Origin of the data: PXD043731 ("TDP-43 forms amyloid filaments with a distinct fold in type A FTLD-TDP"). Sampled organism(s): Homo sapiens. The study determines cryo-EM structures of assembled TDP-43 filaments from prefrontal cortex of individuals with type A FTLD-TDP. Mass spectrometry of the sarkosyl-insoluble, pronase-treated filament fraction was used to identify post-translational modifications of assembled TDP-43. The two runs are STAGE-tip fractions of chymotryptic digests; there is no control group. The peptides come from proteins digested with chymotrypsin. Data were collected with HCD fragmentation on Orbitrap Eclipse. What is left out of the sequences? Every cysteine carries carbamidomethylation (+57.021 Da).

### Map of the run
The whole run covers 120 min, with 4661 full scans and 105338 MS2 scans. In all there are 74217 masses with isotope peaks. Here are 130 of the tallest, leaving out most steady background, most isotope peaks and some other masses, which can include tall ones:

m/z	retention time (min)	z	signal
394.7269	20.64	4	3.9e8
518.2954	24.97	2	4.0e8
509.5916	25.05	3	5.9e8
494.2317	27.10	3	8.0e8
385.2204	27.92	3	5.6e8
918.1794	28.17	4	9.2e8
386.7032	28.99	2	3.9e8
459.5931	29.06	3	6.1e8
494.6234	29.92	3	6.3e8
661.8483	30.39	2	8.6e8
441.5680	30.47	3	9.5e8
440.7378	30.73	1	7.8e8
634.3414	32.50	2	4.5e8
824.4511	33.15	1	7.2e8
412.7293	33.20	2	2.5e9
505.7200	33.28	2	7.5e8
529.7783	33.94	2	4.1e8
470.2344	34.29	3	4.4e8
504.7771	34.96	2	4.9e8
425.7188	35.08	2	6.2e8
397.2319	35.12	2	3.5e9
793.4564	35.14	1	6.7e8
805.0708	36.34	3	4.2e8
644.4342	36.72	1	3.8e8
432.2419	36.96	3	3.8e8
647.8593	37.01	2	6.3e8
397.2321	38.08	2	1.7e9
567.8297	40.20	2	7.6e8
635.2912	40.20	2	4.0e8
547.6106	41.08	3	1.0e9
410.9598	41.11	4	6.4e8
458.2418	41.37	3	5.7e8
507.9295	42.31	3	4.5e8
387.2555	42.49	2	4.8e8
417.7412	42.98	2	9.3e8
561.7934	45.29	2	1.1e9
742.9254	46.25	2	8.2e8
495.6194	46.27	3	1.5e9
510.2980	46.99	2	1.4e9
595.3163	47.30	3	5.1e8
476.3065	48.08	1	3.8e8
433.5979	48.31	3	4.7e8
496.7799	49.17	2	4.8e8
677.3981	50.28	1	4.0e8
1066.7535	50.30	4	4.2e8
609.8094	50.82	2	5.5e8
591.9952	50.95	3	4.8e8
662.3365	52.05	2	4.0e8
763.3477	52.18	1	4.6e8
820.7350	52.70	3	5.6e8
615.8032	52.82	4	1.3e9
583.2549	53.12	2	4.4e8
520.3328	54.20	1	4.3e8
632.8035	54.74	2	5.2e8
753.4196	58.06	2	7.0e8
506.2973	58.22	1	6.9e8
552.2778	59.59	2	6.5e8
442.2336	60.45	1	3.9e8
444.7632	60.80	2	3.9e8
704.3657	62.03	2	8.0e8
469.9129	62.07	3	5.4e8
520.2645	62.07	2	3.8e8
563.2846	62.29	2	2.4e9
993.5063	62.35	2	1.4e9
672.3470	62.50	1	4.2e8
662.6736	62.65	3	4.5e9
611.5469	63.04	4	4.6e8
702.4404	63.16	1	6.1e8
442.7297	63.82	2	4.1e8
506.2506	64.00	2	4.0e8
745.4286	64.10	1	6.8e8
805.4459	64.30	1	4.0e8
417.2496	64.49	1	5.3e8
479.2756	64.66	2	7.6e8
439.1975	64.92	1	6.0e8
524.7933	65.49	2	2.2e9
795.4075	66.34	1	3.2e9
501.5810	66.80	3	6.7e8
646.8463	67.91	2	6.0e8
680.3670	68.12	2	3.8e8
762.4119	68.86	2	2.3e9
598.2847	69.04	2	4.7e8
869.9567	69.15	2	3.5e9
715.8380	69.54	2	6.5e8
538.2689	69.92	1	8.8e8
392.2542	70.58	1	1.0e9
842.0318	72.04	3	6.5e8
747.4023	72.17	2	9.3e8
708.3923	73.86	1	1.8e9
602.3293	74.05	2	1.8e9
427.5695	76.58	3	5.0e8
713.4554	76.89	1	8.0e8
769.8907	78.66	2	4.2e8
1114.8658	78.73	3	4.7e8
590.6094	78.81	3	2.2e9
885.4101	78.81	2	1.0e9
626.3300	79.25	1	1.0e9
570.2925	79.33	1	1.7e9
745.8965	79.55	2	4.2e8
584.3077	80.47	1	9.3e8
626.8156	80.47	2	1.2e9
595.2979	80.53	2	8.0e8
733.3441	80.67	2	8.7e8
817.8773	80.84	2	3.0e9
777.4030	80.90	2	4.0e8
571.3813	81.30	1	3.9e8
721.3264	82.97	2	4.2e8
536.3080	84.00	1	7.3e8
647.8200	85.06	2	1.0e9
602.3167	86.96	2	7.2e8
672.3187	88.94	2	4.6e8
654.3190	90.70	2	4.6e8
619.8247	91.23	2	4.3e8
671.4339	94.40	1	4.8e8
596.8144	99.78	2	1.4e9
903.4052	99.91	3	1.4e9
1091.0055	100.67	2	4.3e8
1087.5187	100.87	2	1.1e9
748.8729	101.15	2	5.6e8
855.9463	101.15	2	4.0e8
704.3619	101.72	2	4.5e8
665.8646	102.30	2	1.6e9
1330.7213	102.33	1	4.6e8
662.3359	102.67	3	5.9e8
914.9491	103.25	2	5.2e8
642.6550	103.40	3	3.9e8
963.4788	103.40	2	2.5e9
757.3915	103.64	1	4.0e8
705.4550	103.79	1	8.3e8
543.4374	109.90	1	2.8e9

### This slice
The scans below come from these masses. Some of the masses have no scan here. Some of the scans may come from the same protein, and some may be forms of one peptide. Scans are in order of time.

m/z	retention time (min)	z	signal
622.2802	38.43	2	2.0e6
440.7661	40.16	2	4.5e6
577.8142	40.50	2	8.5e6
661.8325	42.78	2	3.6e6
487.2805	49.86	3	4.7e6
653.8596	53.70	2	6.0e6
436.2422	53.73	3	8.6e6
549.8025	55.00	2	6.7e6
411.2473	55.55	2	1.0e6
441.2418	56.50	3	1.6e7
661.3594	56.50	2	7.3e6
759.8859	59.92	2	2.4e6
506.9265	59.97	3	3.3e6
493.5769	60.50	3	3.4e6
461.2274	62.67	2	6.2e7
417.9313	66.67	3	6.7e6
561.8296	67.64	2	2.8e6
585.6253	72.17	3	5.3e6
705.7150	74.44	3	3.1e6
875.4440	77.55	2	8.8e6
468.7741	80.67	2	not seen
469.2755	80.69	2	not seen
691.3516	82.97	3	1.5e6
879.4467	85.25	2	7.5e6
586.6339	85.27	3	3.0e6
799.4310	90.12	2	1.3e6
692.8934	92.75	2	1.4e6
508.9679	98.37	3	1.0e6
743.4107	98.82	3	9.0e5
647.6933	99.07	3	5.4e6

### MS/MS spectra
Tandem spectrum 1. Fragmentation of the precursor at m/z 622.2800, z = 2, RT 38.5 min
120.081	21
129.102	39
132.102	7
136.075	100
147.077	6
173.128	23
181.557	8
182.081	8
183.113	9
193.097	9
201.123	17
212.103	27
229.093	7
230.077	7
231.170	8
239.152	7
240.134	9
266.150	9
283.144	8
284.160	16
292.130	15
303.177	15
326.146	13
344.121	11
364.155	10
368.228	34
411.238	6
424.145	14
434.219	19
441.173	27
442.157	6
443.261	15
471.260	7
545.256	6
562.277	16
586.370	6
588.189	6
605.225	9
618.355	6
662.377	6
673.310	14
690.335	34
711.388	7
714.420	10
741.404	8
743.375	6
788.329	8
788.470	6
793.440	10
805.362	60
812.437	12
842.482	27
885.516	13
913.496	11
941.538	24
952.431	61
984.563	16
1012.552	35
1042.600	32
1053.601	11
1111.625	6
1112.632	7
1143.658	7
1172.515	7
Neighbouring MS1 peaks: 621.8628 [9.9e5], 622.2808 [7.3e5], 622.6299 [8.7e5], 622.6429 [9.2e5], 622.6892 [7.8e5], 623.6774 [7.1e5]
Peak labels:
120.081: Imm-F
136.075: Imm-Y
147.077: y1
292.130: b3
303.177: y2
434.219: y3
545.256: y4-NH3
562.277: y4
673.310: y5-NH3
690.335: y5
788.329: y6-NH3
805.362: y6
952.431: y7
1172.515: y9
Top hit: AGYFDQQMRQ - secure

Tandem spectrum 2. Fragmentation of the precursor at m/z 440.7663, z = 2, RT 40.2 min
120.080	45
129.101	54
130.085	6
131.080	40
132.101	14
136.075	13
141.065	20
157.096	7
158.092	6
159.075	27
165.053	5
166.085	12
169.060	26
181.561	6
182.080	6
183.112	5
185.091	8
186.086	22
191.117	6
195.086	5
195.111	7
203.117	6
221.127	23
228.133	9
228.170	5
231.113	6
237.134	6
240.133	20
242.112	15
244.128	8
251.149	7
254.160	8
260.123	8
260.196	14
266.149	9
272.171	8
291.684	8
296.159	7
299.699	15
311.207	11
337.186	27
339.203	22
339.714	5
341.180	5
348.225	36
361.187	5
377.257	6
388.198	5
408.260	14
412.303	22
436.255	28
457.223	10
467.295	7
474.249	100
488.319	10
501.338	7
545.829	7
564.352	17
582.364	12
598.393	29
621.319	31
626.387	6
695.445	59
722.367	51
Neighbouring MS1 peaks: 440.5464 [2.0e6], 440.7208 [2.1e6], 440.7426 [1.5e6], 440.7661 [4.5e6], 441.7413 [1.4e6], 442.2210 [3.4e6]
Peak labels:
132.101: y1
158.092: a2
169.060: b2-NH3
186.086: b2
240.133: int(PAA)
260.196: y2
266.149: int(PPA)
299.699: y6++
337.186: int(PPAA)
339.203: int(PAAV)
339.714: y7-NH3++
348.225: y7++
436.255: int(PPAAV)
467.295: int(PAAVK)
501.338: y5
564.352: int(PPAAVK)
598.393: y6
695.445: y7
Top hit: ANPPAAVKL - secure

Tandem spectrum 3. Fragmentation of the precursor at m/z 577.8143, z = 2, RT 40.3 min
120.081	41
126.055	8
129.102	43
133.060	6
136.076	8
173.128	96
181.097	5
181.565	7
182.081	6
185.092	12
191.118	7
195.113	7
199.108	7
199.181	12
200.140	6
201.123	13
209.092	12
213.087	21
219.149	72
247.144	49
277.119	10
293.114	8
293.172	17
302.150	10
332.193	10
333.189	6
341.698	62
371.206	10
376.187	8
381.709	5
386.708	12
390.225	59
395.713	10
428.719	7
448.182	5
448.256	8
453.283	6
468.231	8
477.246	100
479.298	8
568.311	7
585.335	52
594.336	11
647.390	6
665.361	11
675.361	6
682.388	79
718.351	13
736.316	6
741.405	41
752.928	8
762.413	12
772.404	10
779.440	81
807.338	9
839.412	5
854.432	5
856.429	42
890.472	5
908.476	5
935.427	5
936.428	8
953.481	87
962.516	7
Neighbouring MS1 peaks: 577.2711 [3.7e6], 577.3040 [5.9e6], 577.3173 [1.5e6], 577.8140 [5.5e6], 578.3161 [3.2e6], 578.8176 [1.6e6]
Peak labels:
120.081: Imm-F
133.060: y1
195.113: int(PP)
200.140: int(KA)
219.149: a2
247.144: b2
277.119: int(FE)
293.172: y6++
332.193: y3
341.698: y7++
376.187: b3
381.709: y8-NH3++
390.225: y8++
448.256: int(PPPGV)
453.283: int(PGVKA)
479.298: int(PPGVK)
568.311: y6-NH3
585.335: y6
665.361: y7-NH3
682.388: y7
762.413: y8-NH3
779.440: y8
890.472: y9-H2O
908.476: y9
Top hit: VFEPPPGVKAN - secure

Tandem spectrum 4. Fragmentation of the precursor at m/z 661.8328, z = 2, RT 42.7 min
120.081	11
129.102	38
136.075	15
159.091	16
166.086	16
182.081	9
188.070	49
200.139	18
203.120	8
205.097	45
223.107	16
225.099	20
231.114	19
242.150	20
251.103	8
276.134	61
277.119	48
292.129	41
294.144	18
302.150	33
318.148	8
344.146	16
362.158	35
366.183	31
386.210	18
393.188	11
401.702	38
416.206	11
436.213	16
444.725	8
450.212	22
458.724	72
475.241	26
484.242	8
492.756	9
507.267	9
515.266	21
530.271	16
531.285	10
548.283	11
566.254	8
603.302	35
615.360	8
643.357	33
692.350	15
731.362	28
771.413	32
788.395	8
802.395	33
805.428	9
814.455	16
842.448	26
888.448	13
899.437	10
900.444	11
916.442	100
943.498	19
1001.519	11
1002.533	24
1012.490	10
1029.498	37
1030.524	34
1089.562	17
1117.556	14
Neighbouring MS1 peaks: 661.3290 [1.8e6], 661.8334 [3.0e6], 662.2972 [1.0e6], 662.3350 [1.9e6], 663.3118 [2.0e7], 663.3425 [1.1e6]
Peak labels:
120.081: Imm-F
166.086: y1
225.099: b2
242.150: int(LQ)
276.134: y2-H2O
277.119: y2-NH3
294.144: y2
302.150: b5++
344.146: b3-H2O
362.158: b3
366.183: b6++
393.188: b7-NH3++
401.702: b7++
450.212: b8-NH3++
458.724: b8++
475.241: b4
507.267: int(HLQQ)
515.266: b9++
603.302: b5
731.362: b6
802.395: b7
888.448: a8
916.442: b8
1012.490: b9-NH3
Top hit: SHHLQQANIQF - secure

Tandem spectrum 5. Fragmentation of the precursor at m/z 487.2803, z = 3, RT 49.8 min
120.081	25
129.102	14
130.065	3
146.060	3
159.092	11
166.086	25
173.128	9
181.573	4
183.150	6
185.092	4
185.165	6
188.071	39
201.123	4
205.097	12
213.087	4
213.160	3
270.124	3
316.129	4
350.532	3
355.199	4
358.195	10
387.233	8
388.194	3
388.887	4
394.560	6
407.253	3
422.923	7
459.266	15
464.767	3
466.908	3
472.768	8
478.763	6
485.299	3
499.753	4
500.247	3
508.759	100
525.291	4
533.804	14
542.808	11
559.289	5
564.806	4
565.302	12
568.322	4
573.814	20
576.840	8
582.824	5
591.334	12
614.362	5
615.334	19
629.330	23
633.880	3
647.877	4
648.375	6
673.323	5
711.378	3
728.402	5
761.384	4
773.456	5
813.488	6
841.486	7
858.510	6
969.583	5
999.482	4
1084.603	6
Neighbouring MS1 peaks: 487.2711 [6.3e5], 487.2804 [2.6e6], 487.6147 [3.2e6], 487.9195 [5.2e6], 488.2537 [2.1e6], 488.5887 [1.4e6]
Peak labels:
120.081: Imm-F
166.086: y1
485.299: b8++
533.804: b9-H2O++
542.808: b9++
582.824: b10-NH3++
591.334: b10++
614.362: b5
647.877: b11++
648.375: b11++ isotope
711.378: b6-NH3
728.402: b6
813.488: a7
841.486: b7
969.583: b8
1084.603: b9
Top hit: KRTVENIKDPLF - secure

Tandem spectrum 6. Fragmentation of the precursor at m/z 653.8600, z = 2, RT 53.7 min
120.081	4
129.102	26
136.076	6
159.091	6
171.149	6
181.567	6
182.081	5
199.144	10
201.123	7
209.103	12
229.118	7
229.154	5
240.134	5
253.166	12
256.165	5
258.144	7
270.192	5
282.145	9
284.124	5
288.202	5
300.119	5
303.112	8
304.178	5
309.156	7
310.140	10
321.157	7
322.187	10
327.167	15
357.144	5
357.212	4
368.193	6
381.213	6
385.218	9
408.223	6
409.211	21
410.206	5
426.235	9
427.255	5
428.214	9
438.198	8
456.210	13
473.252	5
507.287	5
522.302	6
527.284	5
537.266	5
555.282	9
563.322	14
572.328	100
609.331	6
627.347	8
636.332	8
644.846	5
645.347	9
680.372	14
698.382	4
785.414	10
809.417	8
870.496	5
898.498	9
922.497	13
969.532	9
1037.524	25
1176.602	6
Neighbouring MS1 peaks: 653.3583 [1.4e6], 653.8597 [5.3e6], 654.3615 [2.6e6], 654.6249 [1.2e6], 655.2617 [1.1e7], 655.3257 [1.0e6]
Peak labels:
136.076: Imm-Y
182.081: y1
253.166: b2-NH3
270.192: b2
321.157: y2-NH3
368.193: b3-NH3
385.218: b3
522.302: y4
563.322: b10++
609.331: y5
627.347: b5
645.347: precursor-NH3++
680.372: y6
698.382: b6
785.414: b7
809.417: y7
898.498: b8
922.497: y8
969.532: b9
1037.524: y9
1176.602: y10-NH3
Top hit: IRDLEASIARY - secure

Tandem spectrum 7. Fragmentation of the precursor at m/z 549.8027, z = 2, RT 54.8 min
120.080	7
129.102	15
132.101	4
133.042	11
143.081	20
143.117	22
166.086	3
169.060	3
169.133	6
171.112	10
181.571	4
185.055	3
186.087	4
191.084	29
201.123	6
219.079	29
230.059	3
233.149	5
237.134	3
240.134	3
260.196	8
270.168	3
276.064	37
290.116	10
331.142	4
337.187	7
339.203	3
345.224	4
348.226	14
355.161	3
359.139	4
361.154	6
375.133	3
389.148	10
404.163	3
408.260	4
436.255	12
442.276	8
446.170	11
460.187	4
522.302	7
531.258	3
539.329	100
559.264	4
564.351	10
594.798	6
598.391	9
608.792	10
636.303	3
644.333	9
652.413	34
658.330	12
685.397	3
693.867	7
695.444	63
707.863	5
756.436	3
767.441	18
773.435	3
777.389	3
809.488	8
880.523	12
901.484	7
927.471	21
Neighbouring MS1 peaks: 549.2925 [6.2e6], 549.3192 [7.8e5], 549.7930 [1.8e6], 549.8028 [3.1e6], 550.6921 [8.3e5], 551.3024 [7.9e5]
Relative to scan 2, the neutral mass is about 218.07 Da heavier. Shared peaks include that scan's y1, y2, y6, y7 and y7++. Moved by the same mass: scan 2's b2 to 404.163 (b4 here).
Peak labels:
132.101: y1
191.084: a2
219.079: b2
240.134: int(PAA)
260.196: y2
290.116: b3
337.187: int(PPAA)
339.203: int(PAAV)
348.226: y7++
404.163: b4
436.255: int(PPAAV)
564.351: int(PPAAVK)
598.391: y6
695.444: y7
809.488: y8
880.523: y9
Top hit: SMANPPAAVKL - secure

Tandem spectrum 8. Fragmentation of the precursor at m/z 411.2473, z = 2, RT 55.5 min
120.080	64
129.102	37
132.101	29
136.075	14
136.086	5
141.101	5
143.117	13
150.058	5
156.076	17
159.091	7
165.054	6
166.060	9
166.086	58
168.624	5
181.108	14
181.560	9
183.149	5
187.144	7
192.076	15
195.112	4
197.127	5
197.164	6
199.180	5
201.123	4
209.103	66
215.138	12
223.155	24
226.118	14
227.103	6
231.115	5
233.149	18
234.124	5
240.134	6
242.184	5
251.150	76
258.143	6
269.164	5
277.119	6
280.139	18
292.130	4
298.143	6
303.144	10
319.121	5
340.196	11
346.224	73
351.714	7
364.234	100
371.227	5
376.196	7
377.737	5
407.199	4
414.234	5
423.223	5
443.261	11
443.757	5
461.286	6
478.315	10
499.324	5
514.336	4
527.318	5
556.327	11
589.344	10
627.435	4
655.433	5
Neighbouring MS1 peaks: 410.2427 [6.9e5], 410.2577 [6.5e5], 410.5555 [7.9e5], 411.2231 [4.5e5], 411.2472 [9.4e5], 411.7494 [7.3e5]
Peak labels:
132.101: y1
215.138: y2-H2O
223.155: a2
233.149: y2
251.150: b2
346.224: b3-H2O
364.234: b3
461.286: b4
589.344: b5
Top hit: HLIPQTL - probable

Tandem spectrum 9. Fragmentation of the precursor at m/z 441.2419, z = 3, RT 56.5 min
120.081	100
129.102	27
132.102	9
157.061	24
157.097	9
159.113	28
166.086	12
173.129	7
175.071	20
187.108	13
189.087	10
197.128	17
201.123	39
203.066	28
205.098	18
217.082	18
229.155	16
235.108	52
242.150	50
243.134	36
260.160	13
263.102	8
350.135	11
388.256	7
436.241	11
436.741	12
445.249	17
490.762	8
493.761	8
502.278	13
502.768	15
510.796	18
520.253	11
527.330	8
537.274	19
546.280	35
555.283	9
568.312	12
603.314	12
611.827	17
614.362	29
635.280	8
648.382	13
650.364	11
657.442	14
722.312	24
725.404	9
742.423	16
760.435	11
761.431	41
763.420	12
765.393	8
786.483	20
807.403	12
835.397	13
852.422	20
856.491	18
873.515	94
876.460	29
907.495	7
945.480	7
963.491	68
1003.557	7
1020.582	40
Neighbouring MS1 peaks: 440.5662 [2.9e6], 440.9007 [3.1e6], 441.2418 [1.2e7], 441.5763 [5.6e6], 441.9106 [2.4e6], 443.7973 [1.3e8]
Peak labels:
120.081: Imm-F
132.102: y1
159.113: a2
187.108: b2
242.150: y2-H2O
243.134: y2-NH3
260.160: y2
350.135: int(SDF)
388.256: y3
502.278: y8-NH3++
510.796: y8++
520.253: int(FSER)
527.330: int(ERIK)
568.312: y9++
603.314: y10-NH3++
611.827: y10++
657.442: y5
786.483: y6
856.491: y7-NH3
873.515: y7
1003.557: y8-NH3
1020.582: y8
Top hit: VSDFSERIKQL - secure

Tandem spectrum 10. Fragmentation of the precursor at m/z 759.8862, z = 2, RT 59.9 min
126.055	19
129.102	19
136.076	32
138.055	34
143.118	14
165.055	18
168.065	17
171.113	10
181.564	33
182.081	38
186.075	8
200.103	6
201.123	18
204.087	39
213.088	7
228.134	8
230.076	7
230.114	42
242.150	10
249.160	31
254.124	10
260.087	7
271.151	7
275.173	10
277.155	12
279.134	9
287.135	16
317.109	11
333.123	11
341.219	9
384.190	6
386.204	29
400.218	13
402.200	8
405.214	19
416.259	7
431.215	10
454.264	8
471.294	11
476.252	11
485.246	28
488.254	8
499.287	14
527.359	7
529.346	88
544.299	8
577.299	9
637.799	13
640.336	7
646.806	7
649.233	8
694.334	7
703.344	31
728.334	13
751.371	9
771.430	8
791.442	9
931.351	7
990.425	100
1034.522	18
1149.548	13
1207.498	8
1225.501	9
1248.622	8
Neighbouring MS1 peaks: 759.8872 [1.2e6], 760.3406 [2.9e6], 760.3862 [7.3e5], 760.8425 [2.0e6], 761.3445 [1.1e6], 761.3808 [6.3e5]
Peak labels:
254.124: b3-NH3
271.151: b3
485.246: b5
529.346: y4
637.799: b11++
694.334: b12++
728.334: b7
751.371: precursor-NH3++
791.442: y6
990.425: b9
1034.522: y8
1149.548: y9
1248.622: y10
Top hit: GGRVDNEFDQRLL - secure

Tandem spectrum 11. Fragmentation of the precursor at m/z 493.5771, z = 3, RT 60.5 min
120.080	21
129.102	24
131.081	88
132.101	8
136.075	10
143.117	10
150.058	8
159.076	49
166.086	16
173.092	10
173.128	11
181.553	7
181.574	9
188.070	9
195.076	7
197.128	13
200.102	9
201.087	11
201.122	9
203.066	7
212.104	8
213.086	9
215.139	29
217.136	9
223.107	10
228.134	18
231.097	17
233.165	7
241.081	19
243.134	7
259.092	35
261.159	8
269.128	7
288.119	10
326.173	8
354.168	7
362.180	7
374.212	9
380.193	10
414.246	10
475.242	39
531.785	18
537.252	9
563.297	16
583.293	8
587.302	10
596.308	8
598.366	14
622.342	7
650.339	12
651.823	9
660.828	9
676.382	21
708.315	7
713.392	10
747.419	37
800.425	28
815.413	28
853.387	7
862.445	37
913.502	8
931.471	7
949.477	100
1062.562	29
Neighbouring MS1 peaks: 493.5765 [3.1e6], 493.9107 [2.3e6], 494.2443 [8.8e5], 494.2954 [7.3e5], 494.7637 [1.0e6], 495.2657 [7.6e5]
Peak labels:
131.081: a2
150.058: y1
159.076: b2
173.092: int(AE-CO)
173.128: int(IS-CO)
201.087: int(AE)
201.122: int(IS)
203.066: int(SD)
215.139: int(EI-CO)
231.097: int(EE-CO)
241.081: int(EE-H2O)
243.134: int(EI)
259.092: int(EE)
288.119: b3
374.212: y6++
414.246: int(REK)
475.242: y8++
531.785: y9++
563.297: y4
587.302: y10-H2O++
596.308: y10++
651.823: y11-H2O++
660.828: y11++
676.382: y5
747.419: y6
862.445: y7
931.471: y8-H2O
949.477: y8
1062.562: y9
Top hit: SAEEISDAIREKM - secure

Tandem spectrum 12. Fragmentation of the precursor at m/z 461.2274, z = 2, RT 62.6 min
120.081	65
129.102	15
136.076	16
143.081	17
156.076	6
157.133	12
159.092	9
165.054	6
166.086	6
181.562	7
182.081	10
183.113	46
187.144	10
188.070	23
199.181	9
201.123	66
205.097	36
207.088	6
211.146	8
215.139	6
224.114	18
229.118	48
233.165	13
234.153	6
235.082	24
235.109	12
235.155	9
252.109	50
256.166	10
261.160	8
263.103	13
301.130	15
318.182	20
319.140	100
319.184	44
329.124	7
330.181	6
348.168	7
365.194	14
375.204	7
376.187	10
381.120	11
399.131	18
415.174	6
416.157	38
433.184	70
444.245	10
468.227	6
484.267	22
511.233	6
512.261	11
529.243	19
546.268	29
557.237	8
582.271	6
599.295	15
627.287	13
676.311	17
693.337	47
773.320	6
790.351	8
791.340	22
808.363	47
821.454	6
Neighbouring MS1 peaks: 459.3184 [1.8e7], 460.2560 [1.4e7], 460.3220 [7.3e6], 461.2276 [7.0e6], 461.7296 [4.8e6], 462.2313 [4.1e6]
Peak labels:
120.081: Imm-F
136.076: Imm-Y
182.081: y1
201.123: a2
224.114: int(NH-CO)
229.118: b2
233.165: int(FI-CO)
235.109: int(DF-CO)
252.109: int(NH)
261.160: int(FI)
263.103: int(DF)
301.130: y2-H2O
319.140: y2
365.194: int(INH)
375.204: int(FIN)
376.187: b3
415.174: y3-H2O
416.157: y3-NH3
433.184: y3
512.261: int(FINH)
529.243: y4-NH3
546.268: y4
676.311: y5-NH3
693.337: y5
790.351: y6-H2O
791.340: y6-NH3
808.363: y6
Top hit: LDFINHY - secure

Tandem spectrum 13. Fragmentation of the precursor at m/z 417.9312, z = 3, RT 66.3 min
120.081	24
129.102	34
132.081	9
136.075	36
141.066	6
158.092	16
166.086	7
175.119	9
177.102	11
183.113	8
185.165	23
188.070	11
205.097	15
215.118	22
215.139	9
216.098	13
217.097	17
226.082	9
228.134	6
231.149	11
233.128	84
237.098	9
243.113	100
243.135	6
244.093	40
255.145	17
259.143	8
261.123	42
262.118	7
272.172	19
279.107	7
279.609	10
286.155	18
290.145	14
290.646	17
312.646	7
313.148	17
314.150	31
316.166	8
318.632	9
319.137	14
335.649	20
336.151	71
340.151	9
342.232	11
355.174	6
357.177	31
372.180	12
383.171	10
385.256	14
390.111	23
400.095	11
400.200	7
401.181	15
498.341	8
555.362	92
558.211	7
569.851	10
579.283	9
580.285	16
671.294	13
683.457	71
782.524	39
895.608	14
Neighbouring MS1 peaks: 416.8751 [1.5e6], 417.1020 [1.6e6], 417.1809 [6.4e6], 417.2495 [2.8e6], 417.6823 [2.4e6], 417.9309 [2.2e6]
Peak labels:
158.092: y1-NH3
175.119: y1
228.134: b2
255.145: y2-NH3
272.172: y2
340.151: b3-NH3
342.232: y6++
357.177: b3
385.256: y3
498.341: y4
555.362: y5
569.851: y10++
683.457: y6
782.524: y7
895.608: y8
Top hit: INELVKGILPR - secure

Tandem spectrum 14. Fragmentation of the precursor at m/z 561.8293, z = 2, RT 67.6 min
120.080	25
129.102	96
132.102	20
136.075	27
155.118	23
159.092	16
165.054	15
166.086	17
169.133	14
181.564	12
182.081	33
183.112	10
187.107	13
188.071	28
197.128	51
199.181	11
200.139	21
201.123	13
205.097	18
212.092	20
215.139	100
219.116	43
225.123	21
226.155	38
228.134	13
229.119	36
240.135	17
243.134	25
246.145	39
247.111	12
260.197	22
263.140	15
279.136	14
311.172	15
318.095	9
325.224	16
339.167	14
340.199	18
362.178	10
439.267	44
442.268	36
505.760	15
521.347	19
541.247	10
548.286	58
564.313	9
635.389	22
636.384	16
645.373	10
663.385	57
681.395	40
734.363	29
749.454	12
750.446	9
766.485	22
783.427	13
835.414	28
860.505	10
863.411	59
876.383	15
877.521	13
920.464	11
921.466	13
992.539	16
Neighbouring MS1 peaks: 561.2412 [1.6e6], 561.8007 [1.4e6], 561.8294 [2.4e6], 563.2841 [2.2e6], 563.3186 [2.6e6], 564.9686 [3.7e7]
Peak labels:
132.102: y1
215.139: a2
225.123: b2-H2O
228.134: y2-H2O
229.119: y2-NH3
243.134: b2
246.145: y2
311.172: int(PVN)
325.224: int(PKV)
339.167: b3-H2O
340.199: int(NPK)
439.267: b8++
442.268: y4
521.347: int(PKVPV)
564.313: b5-H2O
635.389: int(PKVPVN)
663.385: b6-H2O
681.395: b6
749.454: y7-NH3
766.485: y7
877.521: b8
Top hit: EINPKVPVNL - secure

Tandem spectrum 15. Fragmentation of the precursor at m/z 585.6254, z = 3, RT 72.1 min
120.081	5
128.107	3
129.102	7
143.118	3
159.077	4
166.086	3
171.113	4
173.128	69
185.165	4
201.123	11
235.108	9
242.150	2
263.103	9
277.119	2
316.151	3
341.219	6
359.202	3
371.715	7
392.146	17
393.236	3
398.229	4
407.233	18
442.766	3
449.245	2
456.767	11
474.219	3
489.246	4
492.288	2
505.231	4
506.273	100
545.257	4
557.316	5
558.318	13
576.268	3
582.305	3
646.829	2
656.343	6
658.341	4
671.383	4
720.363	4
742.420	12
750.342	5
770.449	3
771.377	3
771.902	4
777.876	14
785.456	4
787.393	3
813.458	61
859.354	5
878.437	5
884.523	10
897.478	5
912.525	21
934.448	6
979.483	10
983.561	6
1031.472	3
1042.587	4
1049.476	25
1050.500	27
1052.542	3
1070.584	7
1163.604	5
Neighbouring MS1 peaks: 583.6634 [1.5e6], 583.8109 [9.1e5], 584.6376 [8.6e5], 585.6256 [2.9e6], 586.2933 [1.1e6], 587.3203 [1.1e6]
Peak labels:
120.081: Imm-F
166.086: y1
173.128: a2
201.123: b2
235.108: y2-H2O
263.103: int(DF)
277.119: int(FE)
316.151: b3
392.146: int(DFE)
474.219: int(TKED)
489.246: y4-NH3
505.231: int(DFEI)
506.273: y4
582.305: y10++
646.829: y11++
720.363: y12++
750.342: y6
777.876: y13++
878.437: y7
979.483: y8
1163.604: y10
Top hit: TVDFEIATKEDPRSF - secure

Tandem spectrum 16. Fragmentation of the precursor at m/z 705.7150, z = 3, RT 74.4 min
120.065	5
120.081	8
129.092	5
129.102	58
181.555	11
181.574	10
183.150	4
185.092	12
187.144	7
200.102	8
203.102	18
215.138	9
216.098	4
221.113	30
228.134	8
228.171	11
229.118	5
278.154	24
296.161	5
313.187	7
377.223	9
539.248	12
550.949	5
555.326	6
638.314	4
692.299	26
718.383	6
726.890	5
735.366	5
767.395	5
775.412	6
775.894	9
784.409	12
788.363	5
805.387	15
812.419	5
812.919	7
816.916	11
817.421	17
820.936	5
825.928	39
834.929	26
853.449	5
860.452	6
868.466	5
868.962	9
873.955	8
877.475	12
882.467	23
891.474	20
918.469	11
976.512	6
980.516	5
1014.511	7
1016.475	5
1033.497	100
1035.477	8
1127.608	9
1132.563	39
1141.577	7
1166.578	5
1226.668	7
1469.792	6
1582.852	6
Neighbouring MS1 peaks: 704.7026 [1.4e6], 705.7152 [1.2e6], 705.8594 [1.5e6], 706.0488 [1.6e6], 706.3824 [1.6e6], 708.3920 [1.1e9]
Peak labels:
120.065: y1
200.102: b2
203.102: y2-H2O
221.113: y2
296.161: b3-NH3
313.187: b3
539.248: b5-NH3
555.326: b10++
638.314: b6-NH3
718.383: b13-NH3++
726.890: b13++
775.412: b14-H2O++
775.894: b14-NH3++
784.409: b14++
825.928: b15-H2O++
834.929: b15++
882.467: b16-H2O++
891.474: b16++
Top hit: QALNEVKGRILDDDTIITT - secure

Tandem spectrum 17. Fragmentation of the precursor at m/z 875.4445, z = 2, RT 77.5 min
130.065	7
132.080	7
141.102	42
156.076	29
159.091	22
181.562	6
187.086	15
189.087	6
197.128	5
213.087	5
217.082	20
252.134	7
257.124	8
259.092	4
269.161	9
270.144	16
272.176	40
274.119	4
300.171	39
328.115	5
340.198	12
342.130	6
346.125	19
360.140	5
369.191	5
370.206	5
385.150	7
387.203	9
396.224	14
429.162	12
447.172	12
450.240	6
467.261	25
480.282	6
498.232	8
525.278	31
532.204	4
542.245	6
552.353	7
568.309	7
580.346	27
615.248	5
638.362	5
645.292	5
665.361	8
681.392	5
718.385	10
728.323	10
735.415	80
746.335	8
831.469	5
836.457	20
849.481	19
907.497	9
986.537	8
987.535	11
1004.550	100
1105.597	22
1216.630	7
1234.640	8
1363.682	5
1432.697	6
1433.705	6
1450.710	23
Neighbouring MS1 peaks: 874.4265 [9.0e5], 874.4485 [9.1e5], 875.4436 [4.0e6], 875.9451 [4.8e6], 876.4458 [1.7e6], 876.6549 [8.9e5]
Peak labels:
156.076: y1
159.091: Imm-W
189.087: int(SE-CO)
217.082: int(SE)
252.134: int(TPA-H2O)
257.124: int(GQA)
259.092: int(EE)
269.161: y2
270.144: int(TPA)
272.176: a2
274.119: int(WS)
300.171: b2
328.115: int(SEE-H2O)
340.198: y3
342.130: int(EET-H2O)
346.125: int(SEE)
360.140: int(EET)
369.191: b3-H2O
370.206: int(IGQA)
387.203: b3
396.224: int(PIGQ)
447.172: int(SEET)
467.261: int(PIGQA)
480.282: int(PATPI)
498.232: b4-H2O
525.278: y5
532.204: int(WSEE)
580.346: int(PIGQAI)
638.362: y6
645.292: b5
718.385: y7-NH3
728.323: b6-H2O
735.415: y7
746.335: b6
836.457: y8
907.497: y9
986.537: y10-H2O
1004.550: y10
1105.597: y11
1216.630: y12-H2O
1234.640: y12
1363.682: y13
1432.697: y14-H2O
1433.705: y14-H2O isotope
1450.710: y14
Top hit: LWSEETPATPIGQAIH - secure

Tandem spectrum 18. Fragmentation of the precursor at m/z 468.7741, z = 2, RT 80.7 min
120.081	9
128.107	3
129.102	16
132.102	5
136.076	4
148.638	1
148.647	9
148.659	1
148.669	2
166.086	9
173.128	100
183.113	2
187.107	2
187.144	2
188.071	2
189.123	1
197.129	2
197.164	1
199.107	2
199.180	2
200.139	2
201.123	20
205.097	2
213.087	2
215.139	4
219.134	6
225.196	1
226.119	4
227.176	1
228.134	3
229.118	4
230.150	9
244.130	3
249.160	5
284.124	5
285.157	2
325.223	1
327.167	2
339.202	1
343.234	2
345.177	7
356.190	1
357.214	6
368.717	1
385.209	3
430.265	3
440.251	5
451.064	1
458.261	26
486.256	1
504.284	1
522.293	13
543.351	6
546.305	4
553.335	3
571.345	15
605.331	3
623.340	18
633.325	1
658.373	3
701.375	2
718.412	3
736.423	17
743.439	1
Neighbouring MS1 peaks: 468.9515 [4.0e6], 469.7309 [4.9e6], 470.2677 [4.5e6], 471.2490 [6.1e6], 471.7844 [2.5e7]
Peak labels:
120.081: Imm-F
166.086: y1
173.128: a2
183.113: b2-H2O
187.144: int(IT-CO)
197.129: int(IT-H2O)
199.180: int(II-CO)
201.123: b2
215.139: int(IT)
227.176: int(II)
229.118: int(DL)
230.150: int(TK)
244.130: int(KD)
325.223: int(ITK-H2O)
327.167: int(TKD-H2O)
343.234: int(ITK)
345.177: int(TKD)
357.214: int(KDL)
368.717: y6++
458.261: int(ITKD)
504.284: y4-H2O
522.293: y4
543.351: b5
605.331: y5-H2O
623.340: y5
658.373: b6
718.412: y6-H2O
736.423: y6
Top hit: SIITKDLF - secure

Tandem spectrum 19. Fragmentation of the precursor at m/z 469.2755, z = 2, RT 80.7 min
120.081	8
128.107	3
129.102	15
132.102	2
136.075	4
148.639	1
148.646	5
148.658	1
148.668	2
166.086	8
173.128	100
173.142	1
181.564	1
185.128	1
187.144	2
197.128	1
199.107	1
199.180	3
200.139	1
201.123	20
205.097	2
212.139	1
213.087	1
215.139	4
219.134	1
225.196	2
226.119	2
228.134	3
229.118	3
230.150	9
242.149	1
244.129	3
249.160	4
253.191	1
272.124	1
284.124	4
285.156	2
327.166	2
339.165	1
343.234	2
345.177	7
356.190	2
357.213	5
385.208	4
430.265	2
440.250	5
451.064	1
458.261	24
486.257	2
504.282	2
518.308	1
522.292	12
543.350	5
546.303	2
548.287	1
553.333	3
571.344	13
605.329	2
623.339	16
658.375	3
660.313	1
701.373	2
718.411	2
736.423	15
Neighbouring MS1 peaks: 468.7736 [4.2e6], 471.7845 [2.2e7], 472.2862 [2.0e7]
Peak labels:
120.081: Imm-F
166.086: y1
173.128: a2
187.144: int(IT-CO)
197.128: int(IT-H2O)
201.123: b2
212.139: int(TK-H2O)
215.139: int(IT)
229.118: int(DL)
230.150: int(TK)
244.129: int(KD)
327.166: int(TKD-H2O)
343.234: int(ITK)
345.177: int(TKD)
357.213: int(KDL)
458.261: int(ITKD)
504.282: y4-H2O
522.292: y4
543.350: b5
605.329: y5-H2O
623.339: y5
658.375: b6
718.411: y6-H2O
736.423: y6
Top hit: SIITKDLF picked at isotope +1 - secure

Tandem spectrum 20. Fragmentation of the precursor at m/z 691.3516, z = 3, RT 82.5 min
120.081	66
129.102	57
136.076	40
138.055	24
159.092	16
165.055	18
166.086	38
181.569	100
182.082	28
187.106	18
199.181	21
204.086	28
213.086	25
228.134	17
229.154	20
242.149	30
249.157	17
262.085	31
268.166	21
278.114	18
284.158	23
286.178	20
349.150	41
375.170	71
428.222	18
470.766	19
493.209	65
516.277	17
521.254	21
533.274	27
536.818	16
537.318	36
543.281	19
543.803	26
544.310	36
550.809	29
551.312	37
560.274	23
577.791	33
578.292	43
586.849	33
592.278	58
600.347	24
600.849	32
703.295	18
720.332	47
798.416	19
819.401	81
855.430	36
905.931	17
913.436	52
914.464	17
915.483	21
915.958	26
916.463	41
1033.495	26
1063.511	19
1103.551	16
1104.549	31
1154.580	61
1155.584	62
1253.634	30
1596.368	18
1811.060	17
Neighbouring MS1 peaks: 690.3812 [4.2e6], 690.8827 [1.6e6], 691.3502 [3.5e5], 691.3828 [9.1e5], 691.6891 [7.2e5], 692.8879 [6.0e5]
Peak labels:
129.102: y1-H2O
187.106: y2-NH3
242.149: b2
428.222: b7++
493.209: y4
577.791: b10++
578.292: b10++ isotope
592.278: y5
703.295: y6-NH3
720.332: y6
819.401: y7
855.430: b7
915.958: y16++
916.463: y16++ isotope
1033.495: y9
1104.549: y10
1154.580: b10
1155.584: b10 isotope
1253.634: b11
Top hit: LQDVRQDLADVVQVCEGK - secure

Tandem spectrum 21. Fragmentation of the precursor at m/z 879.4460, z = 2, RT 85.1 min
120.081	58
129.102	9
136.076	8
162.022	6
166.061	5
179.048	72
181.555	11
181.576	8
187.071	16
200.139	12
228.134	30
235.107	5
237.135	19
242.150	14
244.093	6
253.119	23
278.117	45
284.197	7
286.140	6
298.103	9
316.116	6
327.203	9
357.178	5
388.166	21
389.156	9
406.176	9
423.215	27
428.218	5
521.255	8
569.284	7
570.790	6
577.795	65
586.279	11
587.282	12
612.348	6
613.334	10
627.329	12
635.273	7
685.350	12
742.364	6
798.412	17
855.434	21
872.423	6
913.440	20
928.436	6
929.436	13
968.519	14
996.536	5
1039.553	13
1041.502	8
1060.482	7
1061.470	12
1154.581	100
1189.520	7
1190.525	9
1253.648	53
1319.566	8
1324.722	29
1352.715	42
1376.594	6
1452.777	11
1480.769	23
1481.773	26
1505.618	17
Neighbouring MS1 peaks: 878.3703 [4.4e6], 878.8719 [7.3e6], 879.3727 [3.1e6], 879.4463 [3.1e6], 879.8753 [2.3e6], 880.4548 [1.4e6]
Relative to scan 20, the neutral mass is about 314.16 Da lighter. The peaks in common include scan 20's b2, b7, b7++, b10, b10++ and b11. Shifted by that mass: that scan's y4 to 179.048 (y1 here), y5 to 278.117 (y2 here), y6 to 406.176 (y3 here).
Peak labels:
179.048: y1
187.071: int(AD)
200.139: int(VQ-CO)
228.134: int(VQ)
242.150: b2
244.093: int(QD)
278.117: y2
286.140: int(ADV)
327.203: int(VVQ)
357.178: b3
388.166: y3-H2O
406.176: y3
428.218: b7++
569.284: b10-NH3++
577.795: b10++
587.282: y5-NH3
612.348: b5
627.329: b11++
855.434: b7
968.519: b8
1039.553: b9
1154.581: b10
1253.648: b11
1324.722: a12
1352.715: b12
1452.777: a13
1480.769: b13
1481.773: b13 isotope
Top hit: LQDVRQDLADVVQVC - secure

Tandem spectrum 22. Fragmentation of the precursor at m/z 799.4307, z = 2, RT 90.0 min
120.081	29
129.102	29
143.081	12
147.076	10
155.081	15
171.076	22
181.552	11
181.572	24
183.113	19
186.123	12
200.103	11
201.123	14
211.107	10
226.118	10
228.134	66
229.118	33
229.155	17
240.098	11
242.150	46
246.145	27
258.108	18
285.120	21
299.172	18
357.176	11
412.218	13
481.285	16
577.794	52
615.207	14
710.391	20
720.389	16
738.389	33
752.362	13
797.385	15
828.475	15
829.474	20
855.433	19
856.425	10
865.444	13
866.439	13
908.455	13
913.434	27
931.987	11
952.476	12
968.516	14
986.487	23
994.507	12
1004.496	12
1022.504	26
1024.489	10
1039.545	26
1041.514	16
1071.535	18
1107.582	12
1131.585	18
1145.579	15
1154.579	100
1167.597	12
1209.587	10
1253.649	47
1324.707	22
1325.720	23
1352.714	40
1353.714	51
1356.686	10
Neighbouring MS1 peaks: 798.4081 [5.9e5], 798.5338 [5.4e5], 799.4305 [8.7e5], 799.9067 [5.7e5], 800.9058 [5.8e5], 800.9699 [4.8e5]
Compared with scan 21, this peptide measures about 160.03 Da lighter. Recurring here: that scan's b3, b7, b8, b9, b10, b10++, b11 and b12. Shifted by that mass: that scan's y3 to 246.145 (y2 here).
Peak labels:
228.134: y2-H2O
229.118: y2-NH3
242.150: b2
246.145: y2
357.176: b3
577.794: b10++
855.433: b7
968.516: b8
1039.545: b9
1154.579: b10
1253.649: b11
1352.714: b12
1353.714: b12 isotope
Top hit: LQDVRQDLADVVQV - secure

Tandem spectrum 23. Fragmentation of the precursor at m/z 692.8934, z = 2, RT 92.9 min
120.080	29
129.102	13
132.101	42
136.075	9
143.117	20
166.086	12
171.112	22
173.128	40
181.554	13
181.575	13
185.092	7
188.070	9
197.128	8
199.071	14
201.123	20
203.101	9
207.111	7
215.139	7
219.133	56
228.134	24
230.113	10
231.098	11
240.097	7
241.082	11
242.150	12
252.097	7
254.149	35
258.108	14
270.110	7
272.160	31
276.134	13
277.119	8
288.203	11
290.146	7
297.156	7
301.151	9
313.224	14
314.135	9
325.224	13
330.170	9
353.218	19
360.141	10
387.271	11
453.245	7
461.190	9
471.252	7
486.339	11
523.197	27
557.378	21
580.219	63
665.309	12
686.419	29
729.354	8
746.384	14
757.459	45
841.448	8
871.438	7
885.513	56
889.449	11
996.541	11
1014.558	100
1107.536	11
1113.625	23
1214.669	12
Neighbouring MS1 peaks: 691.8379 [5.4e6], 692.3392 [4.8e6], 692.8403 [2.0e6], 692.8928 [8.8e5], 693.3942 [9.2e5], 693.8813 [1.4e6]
Peak labels:
132.101: y1
143.117: a2
171.112: b2
173.128: int(TV-CO)
197.128: int(LT-H2O)
201.123: int(TV)
215.139: int(LT)
230.113: int(EQ-CO)
240.097: int(EQ-H2O)
254.149: b3-H2O
258.108: int(EQ)
272.160: b3
288.203: y2
353.218: b4-H2O
387.271: y3
486.339: y4
557.378: y5
686.419: y6
757.459: y7
885.513: y8
996.541: y9-H2O
1014.558: y9
1113.625: y10
1214.669: y11
Top hit: GLTVEQAEAVVRL - secure

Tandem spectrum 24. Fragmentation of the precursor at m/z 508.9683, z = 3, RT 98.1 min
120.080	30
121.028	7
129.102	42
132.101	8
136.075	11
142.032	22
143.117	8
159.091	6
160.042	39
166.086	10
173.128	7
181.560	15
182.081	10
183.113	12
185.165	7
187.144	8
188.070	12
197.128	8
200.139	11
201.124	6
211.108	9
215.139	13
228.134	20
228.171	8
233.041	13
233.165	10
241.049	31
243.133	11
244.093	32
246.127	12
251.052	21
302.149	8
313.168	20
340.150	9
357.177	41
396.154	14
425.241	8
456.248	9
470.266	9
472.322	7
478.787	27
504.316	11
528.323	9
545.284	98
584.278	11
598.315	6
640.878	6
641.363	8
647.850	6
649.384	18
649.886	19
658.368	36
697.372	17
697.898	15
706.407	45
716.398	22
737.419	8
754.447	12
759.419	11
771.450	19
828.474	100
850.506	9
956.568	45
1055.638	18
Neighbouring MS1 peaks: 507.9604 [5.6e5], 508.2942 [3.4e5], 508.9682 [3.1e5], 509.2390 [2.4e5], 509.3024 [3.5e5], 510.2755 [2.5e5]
Against scan 13, this peptide measures about 273.11 Da heavier. Recurring here: scan 13's b2 and b3. Shifted by that mass: scan 13's y2 to 545.284 (y4 here), y3 to 658.368 (y5 here), y4 to 771.450 (y6 here), y5 to 828.474 (y7 here), y6 to 956.568 (y8 here).
Peak labels:
159.091: Imm-W
200.139: a2
211.108: b2-NH3
215.139: int(EL-CO)
228.134: b2
228.171: int(VK)
243.133: int(EL)
244.093: int(NE)
340.150: b3-NH3
357.177: b3
456.248: int(NELV)
470.266: b4
478.787: y8++
528.323: y9++
545.284: y4
640.878: y11-NH3++
649.384: y11++
649.886: y11++ isotope
658.368: y5
697.898: y12-NH3++
706.407: y12++
737.419: b7-NH3
754.447: b7
771.450: y6
828.474: y7
850.506: b8-NH3
956.568: y8
1055.638: y9
Top hit: INELVKGILPRSW - secure

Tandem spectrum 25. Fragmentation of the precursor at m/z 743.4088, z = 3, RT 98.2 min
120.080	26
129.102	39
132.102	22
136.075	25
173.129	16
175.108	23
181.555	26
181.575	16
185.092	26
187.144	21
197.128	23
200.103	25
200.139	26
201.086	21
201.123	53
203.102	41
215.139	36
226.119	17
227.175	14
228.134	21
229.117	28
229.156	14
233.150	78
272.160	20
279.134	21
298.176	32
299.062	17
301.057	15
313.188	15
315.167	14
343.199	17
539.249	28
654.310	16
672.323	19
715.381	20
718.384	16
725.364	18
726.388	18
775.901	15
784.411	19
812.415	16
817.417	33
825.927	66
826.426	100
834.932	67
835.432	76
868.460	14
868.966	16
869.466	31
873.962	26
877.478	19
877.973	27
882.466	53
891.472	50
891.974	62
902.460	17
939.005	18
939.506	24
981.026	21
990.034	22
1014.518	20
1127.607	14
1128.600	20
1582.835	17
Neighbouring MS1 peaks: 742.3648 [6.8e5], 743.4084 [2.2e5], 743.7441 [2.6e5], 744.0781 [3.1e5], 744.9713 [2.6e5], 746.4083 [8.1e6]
Relative to scan 16, the neutral mass is about 113.08 Da heavier. Shared peaks include scan 16's b2, b3, b14++ and b15++. Shifted by that mass: that scan's y1 to 233.150 (y2 here).
Peak labels:
132.102: y1
200.103: b2
215.139: y2-H2O
233.150: y2
313.188: b3
539.249: b5-NH3
718.384: b13-NH3++
775.901: b14-NH3++
784.411: b14++
825.927: b15-H2O++
826.426: b15-NH3++
834.932: b15++
835.432: b15++ isotope
882.466: b16-H2O++
891.472: y8
939.005: b17-H2O++
939.506: b17-NH3++
990.034: b18-NH3++
Top hit: QALNEVKGRILDDDTIITTL - probable

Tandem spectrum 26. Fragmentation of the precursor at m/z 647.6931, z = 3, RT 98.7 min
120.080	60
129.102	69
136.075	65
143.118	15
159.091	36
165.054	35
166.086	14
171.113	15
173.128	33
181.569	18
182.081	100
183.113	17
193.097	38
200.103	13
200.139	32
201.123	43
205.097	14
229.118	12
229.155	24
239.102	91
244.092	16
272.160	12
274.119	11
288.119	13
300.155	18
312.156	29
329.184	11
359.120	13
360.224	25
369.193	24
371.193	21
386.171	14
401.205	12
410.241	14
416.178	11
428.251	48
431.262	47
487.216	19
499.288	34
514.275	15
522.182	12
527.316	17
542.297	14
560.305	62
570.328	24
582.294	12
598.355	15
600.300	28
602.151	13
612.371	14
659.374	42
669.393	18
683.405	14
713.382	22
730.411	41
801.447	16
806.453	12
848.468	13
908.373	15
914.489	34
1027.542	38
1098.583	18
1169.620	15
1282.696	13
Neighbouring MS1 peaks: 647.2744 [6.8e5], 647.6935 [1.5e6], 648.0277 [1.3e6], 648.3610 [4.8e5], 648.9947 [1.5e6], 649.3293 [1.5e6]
Peak labels:
173.128: a2
183.113: b2-H2O
201.123: b2
288.119: int(SEA)
300.155: int(ADL)
312.156: b3-H2O
329.184: int(EAK)
360.224: y3
371.193: int(ADLA)
401.205: b4
416.178: int(SEAQ)
428.251: int(IKAD)
431.262: y4
514.275: b10++
542.297: y5-H2O
560.305: y5
582.294: b6-H2O
600.300: b6
659.374: y6
713.382: b7
730.411: y7
801.447: y8
806.453: y16++
914.489: y18++
1027.542: b10
1282.696: b13
Top hit: ISEAQAIKADLAAVEAKVN - secure

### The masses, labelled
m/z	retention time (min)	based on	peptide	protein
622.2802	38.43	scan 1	AGYFDQQMRQ	DYNC1H1
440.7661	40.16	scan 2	ANPPAAVKL	DYNC1H1
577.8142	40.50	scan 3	VFEPPPGVKAN	DYNC1H1
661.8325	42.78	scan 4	SHHLQQANIQF	DYNC1H1
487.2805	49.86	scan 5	KRTVENIKDPLF	DYNC1H1
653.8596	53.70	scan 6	IRDLEASIARY	DYNC1H1
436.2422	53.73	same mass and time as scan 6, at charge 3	IRDLEASIARY	DYNC1H1
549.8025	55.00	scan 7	SMANPPAAVKL	DYNC1H1
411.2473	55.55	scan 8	HLIPQTL	DYNC1H1
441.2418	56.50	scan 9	VSDFSERIKQL	DYNC1H1
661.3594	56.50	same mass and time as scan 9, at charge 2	VSDFSERIKQL	DYNC1H1
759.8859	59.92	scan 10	GGRVDNEFDQRLL	DYNC1H1
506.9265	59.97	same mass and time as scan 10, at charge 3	GGRVDNEFDQRLL	DYNC1H1
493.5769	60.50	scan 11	SAEEISDAIREKM	DYNC1H1
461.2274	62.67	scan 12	LDFINHY	DYNC1H1
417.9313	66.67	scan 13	INELVKGILPR	DYNC1H1
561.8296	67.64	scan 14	EINPKVPVNL	DYNC1H1
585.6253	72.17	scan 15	TVDFEIATKEDPRSF	DYNC1H1
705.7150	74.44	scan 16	QALNEVKGRILDDDTIITT	DYNC1H1
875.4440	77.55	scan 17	LWSEETPATPIGQAIH	DYNC1H1
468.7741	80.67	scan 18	SIITKDLF	DYNC1H1
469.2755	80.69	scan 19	SIITKDLF picked at isotope +1	DYNC1H1
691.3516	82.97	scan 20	LQDVRQDLADVVQVCEGK	DYNC1H1
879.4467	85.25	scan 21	LQDVRQDLADVVQVC	DYNC1H1
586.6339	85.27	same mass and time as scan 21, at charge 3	LQDVRQDLADVVQVC	DYNC1H1
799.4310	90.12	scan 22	LQDVRQDLADVVQV	DYNC1H1
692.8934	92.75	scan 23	GLTVEQAEAVVRL	DYNC1H1
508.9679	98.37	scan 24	INELVKGILPRSW	DYNC1H1
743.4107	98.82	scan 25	QALNEVKGRILDDDTIITTL	DYNC1H1
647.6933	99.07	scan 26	ISEAQAIKADLAAVEAKVN	DYNC1H1

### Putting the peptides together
- Scans 1, 2, 3, 4, 5, 6, 7, 8, 9, 10, 11, 12, 13, 14, 15, 16, 17, 18, 19, 20, 21, 22, 23, 24, 25 and 26: 25 peptides of Cytoplasmic dynein 1 heavy chain 1 (DYNC1H1, Q14204). These scans cover residues 3177-3183, 3309-3319, 3355-3367, 3437-3447, 3455-3473, 3517-3526, 3533-3543, 3751-3770, 3857-3864, 3926-3938, 3973-3988, 4129-4138, 4146-4156, 4253-4265, 4389-4395, 4399-4410, 4424-4441, 4452-4464, 4479-4489 and 4621-4635 of its 4646 residues.